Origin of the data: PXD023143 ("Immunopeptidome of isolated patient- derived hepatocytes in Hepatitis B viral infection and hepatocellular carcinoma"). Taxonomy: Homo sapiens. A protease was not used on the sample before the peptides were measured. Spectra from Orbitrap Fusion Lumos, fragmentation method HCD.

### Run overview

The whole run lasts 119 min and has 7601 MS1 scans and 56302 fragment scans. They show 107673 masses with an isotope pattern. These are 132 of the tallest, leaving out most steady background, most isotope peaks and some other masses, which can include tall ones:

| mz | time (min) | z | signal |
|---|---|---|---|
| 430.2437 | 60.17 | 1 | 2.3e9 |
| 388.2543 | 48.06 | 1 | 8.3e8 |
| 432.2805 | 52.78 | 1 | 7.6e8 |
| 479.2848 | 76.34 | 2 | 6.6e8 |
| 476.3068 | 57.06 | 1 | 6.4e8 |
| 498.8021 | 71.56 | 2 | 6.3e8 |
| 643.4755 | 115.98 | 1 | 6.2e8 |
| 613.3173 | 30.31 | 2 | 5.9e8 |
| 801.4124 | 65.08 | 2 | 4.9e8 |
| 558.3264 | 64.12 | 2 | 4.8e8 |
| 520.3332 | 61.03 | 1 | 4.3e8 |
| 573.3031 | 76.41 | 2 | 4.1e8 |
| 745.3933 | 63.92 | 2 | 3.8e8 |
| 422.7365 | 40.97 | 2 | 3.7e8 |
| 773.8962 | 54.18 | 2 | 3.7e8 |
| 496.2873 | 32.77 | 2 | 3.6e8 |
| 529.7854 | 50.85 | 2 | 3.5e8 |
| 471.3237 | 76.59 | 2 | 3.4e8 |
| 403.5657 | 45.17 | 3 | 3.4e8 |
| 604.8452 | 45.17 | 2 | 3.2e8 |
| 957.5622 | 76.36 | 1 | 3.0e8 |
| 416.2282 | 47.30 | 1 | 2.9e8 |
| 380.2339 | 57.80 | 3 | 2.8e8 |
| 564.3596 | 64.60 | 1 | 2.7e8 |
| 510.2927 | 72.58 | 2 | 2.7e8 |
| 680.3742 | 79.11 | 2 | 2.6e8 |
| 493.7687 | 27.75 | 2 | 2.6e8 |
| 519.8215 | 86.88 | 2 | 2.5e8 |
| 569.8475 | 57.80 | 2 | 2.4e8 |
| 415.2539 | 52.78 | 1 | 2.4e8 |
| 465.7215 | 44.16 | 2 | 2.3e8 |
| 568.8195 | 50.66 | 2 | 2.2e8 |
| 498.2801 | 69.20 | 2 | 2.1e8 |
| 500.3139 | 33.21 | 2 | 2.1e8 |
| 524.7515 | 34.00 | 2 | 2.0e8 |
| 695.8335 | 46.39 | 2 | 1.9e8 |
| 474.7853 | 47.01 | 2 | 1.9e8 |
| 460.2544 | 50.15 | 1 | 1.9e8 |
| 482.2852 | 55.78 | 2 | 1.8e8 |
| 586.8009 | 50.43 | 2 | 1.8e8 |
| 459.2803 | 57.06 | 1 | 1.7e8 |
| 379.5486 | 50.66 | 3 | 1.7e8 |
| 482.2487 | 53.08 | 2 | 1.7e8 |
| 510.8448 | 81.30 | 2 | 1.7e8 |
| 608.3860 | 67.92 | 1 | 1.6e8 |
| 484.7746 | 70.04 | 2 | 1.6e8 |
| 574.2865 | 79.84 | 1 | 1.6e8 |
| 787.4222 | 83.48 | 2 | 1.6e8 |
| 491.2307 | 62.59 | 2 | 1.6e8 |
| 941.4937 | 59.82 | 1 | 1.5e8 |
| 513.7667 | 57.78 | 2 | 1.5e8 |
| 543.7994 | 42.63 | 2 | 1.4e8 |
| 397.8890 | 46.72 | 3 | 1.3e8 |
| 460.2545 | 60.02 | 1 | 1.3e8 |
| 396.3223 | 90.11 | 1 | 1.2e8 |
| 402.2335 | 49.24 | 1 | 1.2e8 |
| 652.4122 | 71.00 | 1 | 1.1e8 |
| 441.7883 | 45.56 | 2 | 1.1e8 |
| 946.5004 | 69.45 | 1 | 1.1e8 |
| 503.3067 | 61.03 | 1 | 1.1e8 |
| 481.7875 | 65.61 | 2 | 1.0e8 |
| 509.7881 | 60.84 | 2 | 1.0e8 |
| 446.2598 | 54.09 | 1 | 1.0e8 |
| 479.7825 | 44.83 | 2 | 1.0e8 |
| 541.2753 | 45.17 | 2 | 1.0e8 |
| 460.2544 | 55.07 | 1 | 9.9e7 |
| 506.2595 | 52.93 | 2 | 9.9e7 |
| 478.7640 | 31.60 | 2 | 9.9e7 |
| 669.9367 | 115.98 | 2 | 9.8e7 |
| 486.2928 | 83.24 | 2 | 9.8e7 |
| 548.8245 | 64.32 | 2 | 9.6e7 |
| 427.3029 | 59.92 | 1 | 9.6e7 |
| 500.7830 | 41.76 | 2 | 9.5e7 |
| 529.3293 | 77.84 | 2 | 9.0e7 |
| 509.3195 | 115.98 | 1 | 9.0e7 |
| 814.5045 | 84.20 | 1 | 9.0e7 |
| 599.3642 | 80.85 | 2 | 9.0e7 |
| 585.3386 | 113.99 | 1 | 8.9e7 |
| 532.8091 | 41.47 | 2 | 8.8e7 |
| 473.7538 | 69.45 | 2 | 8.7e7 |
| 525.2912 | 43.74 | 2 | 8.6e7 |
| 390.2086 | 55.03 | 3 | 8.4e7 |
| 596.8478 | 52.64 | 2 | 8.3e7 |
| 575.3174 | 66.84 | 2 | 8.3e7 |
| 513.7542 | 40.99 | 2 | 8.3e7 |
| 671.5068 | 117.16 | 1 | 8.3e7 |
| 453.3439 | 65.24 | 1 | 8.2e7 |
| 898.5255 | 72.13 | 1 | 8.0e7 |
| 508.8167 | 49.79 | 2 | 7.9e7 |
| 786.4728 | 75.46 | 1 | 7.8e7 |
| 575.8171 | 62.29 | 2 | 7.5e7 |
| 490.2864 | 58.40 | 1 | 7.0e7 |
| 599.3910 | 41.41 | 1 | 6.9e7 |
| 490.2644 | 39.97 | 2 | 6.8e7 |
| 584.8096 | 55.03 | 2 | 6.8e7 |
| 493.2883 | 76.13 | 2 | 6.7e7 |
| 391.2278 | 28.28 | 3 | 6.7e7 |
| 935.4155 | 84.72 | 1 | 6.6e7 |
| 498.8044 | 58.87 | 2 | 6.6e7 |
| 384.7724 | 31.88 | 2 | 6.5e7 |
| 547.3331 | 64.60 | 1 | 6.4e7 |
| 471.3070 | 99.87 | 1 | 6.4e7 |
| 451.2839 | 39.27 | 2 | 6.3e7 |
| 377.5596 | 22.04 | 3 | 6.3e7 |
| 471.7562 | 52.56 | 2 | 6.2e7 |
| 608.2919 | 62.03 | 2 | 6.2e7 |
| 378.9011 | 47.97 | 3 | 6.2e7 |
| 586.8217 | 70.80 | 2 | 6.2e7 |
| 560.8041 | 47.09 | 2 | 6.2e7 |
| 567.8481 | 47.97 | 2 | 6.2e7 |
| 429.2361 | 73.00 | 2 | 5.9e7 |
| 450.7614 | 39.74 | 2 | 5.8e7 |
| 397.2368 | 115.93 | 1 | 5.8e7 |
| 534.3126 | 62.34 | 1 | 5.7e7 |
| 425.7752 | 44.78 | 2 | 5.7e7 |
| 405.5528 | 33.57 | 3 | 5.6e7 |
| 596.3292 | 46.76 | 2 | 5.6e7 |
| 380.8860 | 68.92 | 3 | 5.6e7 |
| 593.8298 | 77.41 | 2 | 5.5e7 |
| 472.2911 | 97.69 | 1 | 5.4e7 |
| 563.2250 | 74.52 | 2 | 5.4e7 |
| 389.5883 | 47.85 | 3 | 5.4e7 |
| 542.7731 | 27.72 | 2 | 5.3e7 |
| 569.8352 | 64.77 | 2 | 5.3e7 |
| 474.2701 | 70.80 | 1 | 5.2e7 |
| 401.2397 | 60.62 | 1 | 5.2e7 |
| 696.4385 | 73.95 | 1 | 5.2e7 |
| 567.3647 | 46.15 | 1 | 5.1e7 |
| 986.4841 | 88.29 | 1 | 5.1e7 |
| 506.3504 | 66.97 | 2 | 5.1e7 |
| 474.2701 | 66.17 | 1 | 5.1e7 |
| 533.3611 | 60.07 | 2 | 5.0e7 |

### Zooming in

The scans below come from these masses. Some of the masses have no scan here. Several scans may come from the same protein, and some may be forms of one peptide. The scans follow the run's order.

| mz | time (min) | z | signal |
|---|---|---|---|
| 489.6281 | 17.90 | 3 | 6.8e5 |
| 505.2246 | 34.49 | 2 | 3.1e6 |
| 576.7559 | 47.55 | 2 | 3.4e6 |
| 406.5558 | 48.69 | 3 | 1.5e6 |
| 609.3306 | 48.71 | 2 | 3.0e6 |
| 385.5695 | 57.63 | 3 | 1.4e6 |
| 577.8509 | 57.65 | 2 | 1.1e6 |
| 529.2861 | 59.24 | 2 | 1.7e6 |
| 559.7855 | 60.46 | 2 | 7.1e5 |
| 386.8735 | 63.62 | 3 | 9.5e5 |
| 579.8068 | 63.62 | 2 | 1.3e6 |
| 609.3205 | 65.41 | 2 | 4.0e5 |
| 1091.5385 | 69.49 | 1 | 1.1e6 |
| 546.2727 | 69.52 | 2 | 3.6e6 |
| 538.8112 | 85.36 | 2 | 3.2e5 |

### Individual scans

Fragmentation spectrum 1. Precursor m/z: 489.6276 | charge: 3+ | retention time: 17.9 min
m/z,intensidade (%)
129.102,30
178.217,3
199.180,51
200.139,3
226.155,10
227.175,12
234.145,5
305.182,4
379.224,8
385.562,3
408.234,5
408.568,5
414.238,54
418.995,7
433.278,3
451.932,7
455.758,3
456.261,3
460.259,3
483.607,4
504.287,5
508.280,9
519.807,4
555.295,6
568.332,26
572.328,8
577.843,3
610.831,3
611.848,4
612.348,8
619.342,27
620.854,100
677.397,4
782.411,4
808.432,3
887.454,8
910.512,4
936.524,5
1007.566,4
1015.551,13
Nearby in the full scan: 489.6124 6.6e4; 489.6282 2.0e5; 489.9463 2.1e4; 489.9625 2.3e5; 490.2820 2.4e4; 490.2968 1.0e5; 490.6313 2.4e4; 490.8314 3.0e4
Leading candidate: LLPKKTESHKAKS - 99%
Source protein: Histone H2A type 2-C (H2AC20, Q16777)
Peak annotations: 234.145 is y2+, 305.182 is y3+, 433.278 is y4+, 887.454 is y8+, 1015.551 is y9+, 508.280 is y9++, 572.328 is y10++, 620.854 is y11++, 414.238 is y11+++, 677.397 is y12++, 451.932 is y12+++, 227.175 is b2+, 611.848 is y11-H2O++, 199.180 is a2+, 200.139 is int. KA, 226.155 is int. PK

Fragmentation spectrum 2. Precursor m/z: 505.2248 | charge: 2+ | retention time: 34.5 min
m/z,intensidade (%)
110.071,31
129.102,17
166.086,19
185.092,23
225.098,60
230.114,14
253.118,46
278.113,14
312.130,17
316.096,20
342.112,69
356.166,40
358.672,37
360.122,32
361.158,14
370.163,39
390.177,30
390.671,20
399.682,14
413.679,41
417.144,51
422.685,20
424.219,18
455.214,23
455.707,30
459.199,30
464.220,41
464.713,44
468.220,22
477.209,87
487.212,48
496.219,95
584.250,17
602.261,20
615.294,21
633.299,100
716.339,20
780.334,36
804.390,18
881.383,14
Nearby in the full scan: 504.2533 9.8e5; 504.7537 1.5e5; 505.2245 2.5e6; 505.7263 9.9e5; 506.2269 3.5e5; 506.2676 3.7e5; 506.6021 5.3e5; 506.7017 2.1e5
Leading candidate: QTM[Oxidation]GVSHSF - 99%
Source protein: Membrane-spanning 4-domains subfamily A member 7 (MS4A7, Q9GZW8)
Peak annotations: 166.086 is y1+, 253.118 is y2+, 390.177 is y3+, 477.209 is y4+, 633.299 is y6+, 780.334 is y7+, 390.671 is y7++, 881.383 is y8+, 230.114 is b2+, 422.685 is b8++, 459.199 is y4-H2O+, 615.294 is y6-H2O+, 716.339 is y7-CH4SO+, 358.672 is y7-CH4SO++, 360.122 is b3-NH3+, 417.144 is b4-NH3+, 602.261 is b6-H2O+, 370.163 is b7-H2O++, 413.679 is b8-H2O++, 496.219 is precursor-H2O++, 225.098 is int. SH, 312.130 is int. SHS, 110.071 is imm. H

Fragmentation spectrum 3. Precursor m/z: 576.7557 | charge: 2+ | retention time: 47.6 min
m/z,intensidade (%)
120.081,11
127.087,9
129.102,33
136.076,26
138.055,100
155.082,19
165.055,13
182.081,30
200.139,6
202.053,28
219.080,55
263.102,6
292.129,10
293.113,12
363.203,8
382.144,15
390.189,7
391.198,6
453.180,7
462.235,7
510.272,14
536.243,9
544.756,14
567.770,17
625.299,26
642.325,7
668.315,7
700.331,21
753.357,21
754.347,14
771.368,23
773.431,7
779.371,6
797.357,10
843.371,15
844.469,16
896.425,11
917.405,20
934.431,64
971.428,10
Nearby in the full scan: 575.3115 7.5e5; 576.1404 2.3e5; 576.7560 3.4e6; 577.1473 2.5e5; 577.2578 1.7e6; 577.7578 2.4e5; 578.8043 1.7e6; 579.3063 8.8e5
Leading candidate: AM[Oxidation]YAKFDQY - 99%
Source protein: Cysteine dioxygenase type 1 (CDO1, Q16878)
Peak annotations: 182.081 is y1+, 700.331 is y5+, 771.368 is y6+, 934.431 is y7+, 219.080 is b2+, 382.144 is b3+, 453.180 is b4+, 843.371 is b7+, 971.428 is b8+, 292.129 is y2-H2O+, 293.113 is y2-NH3+, 753.357 is y6-H2O+, 754.347 is y6-NH3+, 917.405 is y7-NH3+, 155.082 is b2-CH4SO+, 779.371 is b7-CH4SO+, 544.756 is precursor-CH4SO++, 200.139 is int. AK, 263.102 is int. FD, 363.203 is int. YAK, 391.198 is int. KFD, 462.235 is int. AKFD, 510.272 is int. YAKF, 120.081 is imm. F, 136.076 is imm. Y

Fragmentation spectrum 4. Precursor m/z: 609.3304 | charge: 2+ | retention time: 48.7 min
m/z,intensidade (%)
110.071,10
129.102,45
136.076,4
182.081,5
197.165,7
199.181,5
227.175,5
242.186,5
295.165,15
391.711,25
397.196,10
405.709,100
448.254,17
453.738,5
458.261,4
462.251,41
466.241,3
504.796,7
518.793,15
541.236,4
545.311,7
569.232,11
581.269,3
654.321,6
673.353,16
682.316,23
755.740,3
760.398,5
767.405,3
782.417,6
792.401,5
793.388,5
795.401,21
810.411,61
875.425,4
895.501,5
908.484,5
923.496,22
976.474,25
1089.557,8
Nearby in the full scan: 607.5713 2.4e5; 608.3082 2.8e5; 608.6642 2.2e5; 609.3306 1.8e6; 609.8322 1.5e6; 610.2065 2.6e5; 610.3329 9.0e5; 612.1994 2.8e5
Leading candidate: KITDSAGHILY - 99%
Source protein: Transmembrane emp24 domain-containing protein 10 (TMED10, P49755)
Peak annotations: 182.081 is y1+, 295.165 is y2+, 545.311 is y4+, 760.398 is y7+, 875.425 is y8+, 976.474 is y9+, 1089.557 is y10+, 242.186 is b2+, 458.261 is b4+, 673.353 is b7+, 810.411 is b8+, 405.709 is b8++, 923.496 is b9+, 462.251 is b9++, 518.793 is b10++, 792.401 is b8-H2O+, 793.388 is b8-NH3+, 397.196 is b8-NH3++, 453.738 is b9-NH3++, 782.417 is a8+, 895.501 is a9+, 199.181 is int. IL-CO, 227.175 is int. IL, 110.071 is imm. H, 136.076 is imm. Y

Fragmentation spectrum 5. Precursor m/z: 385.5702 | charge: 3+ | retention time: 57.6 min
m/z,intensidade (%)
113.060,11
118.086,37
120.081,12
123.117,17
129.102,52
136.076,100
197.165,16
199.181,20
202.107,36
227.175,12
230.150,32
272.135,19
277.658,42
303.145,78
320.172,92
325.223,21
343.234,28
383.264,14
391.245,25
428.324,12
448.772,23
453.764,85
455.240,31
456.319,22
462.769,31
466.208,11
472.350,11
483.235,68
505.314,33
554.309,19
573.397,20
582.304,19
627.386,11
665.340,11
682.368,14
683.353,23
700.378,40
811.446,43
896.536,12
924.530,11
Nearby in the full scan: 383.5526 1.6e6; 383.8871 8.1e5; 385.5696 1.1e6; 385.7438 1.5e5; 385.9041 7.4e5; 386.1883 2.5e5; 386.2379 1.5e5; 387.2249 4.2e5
Leading candidate: YRYVTKLLV - 99%
Source protein: Alpha-1,3/1,6-mannosyltransferase ALG2 (ALG2, Q9H553)
Peak annotations: 118.086 is y1+, 472.350 is y4+, 573.397 is y5+, 320.172 is b2+, 483.235 is b3+, 582.304 is b4+, 683.353 is b5+, 811.446 is b6+, 924.530 is b7+, 462.769 is b7++, 303.145 is b2-NH3+, 466.208 is b3-NH3+, 665.340 is b5-H2O+, 453.764 is b7-H2O++, 455.240 is a3+, 554.309 is a4+, 896.536 is a7+, 199.181 is int. LL-CO, 227.175 is int. LL, 230.150 is int. TK, 325.223 is int. TKL-H2O, 343.234 is int. TKL, 456.319 is int. TKLL, 136.076 is imm. Y

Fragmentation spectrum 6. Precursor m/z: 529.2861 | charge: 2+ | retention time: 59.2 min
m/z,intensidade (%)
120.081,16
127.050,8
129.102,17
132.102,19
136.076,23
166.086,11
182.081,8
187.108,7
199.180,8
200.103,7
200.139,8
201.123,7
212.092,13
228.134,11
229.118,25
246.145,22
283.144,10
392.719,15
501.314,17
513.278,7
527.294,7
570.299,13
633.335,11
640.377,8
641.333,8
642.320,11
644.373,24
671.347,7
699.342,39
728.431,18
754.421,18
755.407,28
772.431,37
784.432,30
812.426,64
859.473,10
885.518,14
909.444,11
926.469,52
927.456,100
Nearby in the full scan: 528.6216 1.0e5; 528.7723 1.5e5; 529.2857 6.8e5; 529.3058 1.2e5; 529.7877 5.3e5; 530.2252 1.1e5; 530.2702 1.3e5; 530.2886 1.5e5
Leading candidate: GDLQRELNL - 99%
Source protein: DNA polymerase delta catalytic subunit (POLD1, P28340)
Peak annotations: 132.102 is y1+, 246.145 is y2+, 644.373 is y5+, 772.431 is y6+, 885.518 is y7+, 570.299 is b5+, 699.342 is b6+, 812.426 is b7+, 926.469 is b8+, 228.134 is y2-H2O+, 229.118 is y2-NH3+, 754.421 is y6-H2O+, 755.407 is y6-NH3+, 909.444 is b8-NH3+, 671.347 is a6+, 784.432 is a7+, 513.278 is int. DLQR, 527.294 is int. LQRE

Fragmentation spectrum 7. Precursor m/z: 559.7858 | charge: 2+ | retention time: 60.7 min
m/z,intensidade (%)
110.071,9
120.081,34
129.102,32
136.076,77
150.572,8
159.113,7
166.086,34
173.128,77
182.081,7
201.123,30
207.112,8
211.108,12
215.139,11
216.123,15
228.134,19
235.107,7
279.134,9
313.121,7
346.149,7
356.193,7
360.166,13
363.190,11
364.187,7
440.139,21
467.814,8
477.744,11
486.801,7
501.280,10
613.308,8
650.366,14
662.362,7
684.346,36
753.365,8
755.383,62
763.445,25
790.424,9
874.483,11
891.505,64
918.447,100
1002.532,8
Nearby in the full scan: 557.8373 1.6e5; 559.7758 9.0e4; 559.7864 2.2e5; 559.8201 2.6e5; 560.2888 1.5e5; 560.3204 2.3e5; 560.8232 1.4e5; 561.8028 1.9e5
Leading candidate: SLYAARQYF - 99%
Source protein: Deoxynucleoside triphosphate triphosphohydrolase SAMHD1 (SAMHD1, Q9Y3Z3)
Peak annotations: 166.086 is y1+, 613.308 is y4+, 684.346 is y5+, 755.383 is y6+, 918.447 is y7+, 201.123 is b2+, 364.187 is b3+, 662.362 is b6+, 790.424 is b7+, 173.128 is a2+, 207.112 is int. YA-CO, 235.107 is int. YA, 120.081 is imm. F, 136.076 is imm. Y
Apparently also in the isolation window: VQQLQRLSF, charge 2, m/z 559.82; its peaks: 228.134 is b2+, 356.193 is b3+, 650.366 is y5+, 763.445 is y6+, 891.505 is y7+

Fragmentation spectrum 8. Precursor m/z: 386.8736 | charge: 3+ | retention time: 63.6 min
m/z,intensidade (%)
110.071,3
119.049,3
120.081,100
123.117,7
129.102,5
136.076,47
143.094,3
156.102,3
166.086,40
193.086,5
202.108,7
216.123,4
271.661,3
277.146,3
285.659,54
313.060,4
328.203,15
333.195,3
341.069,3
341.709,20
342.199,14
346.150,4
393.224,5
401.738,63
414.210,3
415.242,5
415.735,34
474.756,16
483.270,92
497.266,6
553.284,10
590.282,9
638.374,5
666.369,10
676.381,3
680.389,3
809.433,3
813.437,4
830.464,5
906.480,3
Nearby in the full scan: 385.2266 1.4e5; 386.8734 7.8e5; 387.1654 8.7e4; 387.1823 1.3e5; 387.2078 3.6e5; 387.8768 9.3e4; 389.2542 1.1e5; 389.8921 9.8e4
Leading candidate: REAGRIFYF - 99%
Source protein: GDH/6PGL endoplasmic bifunctional protein (H6PD, O95479)
Peak annotations: 166.086 is y1+, 414.210 is b4+, 285.659 is b5++, 342.199 is b6++, 830.464 is b7+, 415.735 is b7++, 497.266 is b8++, 553.284 is b5-NH3+, 277.146 is b5-NH3++, 666.369 is b6-NH3+, 333.195 is b6-H2O++, 813.437 is b7-NH3+, 120.081 is imm. F, 136.076 is imm. Y

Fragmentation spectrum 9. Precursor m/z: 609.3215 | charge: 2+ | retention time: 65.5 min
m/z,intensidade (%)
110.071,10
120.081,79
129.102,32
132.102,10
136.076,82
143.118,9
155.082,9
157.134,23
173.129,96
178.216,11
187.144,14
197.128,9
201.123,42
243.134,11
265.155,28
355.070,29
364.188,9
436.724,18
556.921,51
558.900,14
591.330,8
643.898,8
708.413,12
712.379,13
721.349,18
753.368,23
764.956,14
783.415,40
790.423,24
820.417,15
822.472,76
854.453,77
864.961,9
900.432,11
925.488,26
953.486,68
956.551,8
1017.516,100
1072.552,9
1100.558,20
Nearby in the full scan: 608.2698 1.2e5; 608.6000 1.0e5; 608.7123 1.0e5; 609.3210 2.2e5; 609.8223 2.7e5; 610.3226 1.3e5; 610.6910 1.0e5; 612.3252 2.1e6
Relative to scan 7, this peptide measures about 99.07 Da heavier. The peaks in common include that scan's b2+, b3+ and b7+. Moved by the same mass: scan 7's y1+ to 265.155 (y2+ here), y4+ to 712.379 (y5+ here), y5+ to 783.415 (y6+ here), y6+ to 854.453 (y7+ here), y7+ to 1017.516 (y8+ here).
Leading candidate: SLYAARQYFV - 99%
Source protein: Deoxynucleoside triphosphate triphosphohydrolase SAMHD1 (SAMHD1, Q9Y3Z3)
Peak annotations: 265.155 is y2+, 712.379 is y5+, 783.415 is y6+, 854.453 is y7+, 1017.516 is y8+, 201.123 is b2+, 364.188 is b3+, 790.423 is b7+, 953.486 is b8+, 1100.558 is b9+, 173.129 is a2+, 925.488 is a8+, 1072.552 is a9+, 120.081 is imm. F, 136.076 is imm. Y

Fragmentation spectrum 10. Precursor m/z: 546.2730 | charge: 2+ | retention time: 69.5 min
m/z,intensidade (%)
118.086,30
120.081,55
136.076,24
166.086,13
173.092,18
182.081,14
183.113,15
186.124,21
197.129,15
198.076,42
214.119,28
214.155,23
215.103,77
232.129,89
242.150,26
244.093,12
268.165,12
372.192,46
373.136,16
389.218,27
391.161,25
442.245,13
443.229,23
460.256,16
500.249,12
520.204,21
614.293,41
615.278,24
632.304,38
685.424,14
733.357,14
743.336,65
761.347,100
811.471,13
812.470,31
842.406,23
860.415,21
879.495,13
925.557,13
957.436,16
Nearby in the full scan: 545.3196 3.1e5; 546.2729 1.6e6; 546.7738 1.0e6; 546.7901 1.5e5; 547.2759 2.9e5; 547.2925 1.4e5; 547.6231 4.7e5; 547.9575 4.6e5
Leading candidate: QLFAGDEVNV - 99%
Source protein: Cysteine dioxygenase type 1 (CDO1, Q16878)
Peak annotations: 118.086 is y1+, 232.129 is y2+, 242.150 is b2+, 389.218 is b3+, 460.256 is b4+, 632.304 is b6+, 761.347 is b7+, 860.415 is b8+, 214.119 is y2-H2O+, 215.103 is y2-NH3+, 372.192 is b3-NH3+, 442.245 is b4-H2O+, 443.229 is b4-NH3+, 500.249 is b5-NH3+, 614.293 is b6-H2O+, 615.278 is b6-NH3+, 743.336 is b7-H2O+, 842.406 is b8-H2O+, 957.436 is b9-NH3+, 214.155 is a2+, 733.357 is a7+, 244.093 is int. AGD, 373.136 is int. AGDE, 391.161 is int. FAGD, 120.081 is imm. F

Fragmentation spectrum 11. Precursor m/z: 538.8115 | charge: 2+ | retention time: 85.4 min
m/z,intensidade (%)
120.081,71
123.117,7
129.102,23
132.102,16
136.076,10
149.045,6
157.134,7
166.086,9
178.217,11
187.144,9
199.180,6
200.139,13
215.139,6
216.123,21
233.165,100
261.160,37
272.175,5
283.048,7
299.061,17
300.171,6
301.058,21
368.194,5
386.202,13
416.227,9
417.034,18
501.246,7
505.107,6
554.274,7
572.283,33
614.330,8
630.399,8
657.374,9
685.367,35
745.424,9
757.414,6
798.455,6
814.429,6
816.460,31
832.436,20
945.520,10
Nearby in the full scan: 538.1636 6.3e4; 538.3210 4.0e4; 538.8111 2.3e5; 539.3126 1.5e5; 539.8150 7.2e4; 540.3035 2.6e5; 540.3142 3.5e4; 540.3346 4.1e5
Leading candidate: FLADAKWIL - 99%
Source protein: MYND-type zinc finger-containing chromatin reader ZMYND8 (ZMYND8, Q9ULU4)
Peak annotations: 132.102 is y1+, 630.399 is y5+, 745.424 is y6+, 816.460 is y7+, 261.160 is b2+, 832.436 is b7+, 945.520 is b8+, 798.455 is y7-H2O+, 814.429 is b7-H2O+, 233.165 is a2+, 200.139 is int. AK, 272.175 is int. WI-CO, 300.171 is int. WI, 386.202 is int. ADAK, 501.246 is int. DAKW, 120.081 is imm. F

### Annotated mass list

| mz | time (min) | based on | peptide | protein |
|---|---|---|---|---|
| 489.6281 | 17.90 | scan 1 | LLPKKTESHKAKS | H2AC20 |
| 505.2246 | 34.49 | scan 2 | QTM[Oxidation]GVSHSF | MS4A7 |
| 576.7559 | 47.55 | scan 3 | AM[Oxidation]YAKFDQY | CDO1 |
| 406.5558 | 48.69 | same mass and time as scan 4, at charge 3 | KITDSAGHILY | TMED10 |
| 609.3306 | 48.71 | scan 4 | KITDSAGHILY | TMED10 |
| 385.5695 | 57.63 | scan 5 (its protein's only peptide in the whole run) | YRYVTKLLV | ALG2 (rests on one peptide) |
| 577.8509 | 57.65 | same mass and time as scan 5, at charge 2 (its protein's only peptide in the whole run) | YRYVTKLLV | ALG2 (rests on one peptide) |
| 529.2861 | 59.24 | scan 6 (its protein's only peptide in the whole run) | GDLQRELNL | POLD1 (rests on one peptide) |
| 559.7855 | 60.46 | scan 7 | SLYAARQYF | SAMHD1 |
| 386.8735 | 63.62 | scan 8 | REAGRIFYF | H6PD |
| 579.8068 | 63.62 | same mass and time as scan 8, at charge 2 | REAGRIFYF | H6PD |
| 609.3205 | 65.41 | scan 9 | SLYAARQYFV | SAMHD1 |
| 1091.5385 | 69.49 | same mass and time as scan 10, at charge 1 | QLFAGDEVNV | CDO1 |
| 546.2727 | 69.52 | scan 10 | QLFAGDEVNV | CDO1 |
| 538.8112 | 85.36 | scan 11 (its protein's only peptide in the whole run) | FLADAKWIL | ZMYND8 (rests on one peptide) |

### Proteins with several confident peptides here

- Scans 3 and 10: 2 peptides of Cysteine dioxygenase type 1 (CDO1, Q16878). These scans cover residues 21-30 and 48-56 of its 200 residues.
- Scans 7 and 9: 2 peptides of Deoxynucleoside triphosphate triphosphohydrolase SAMHD1 (SAMHD1, Q9Y3Z3). These scans cover residues 561-570 of its 626 residues.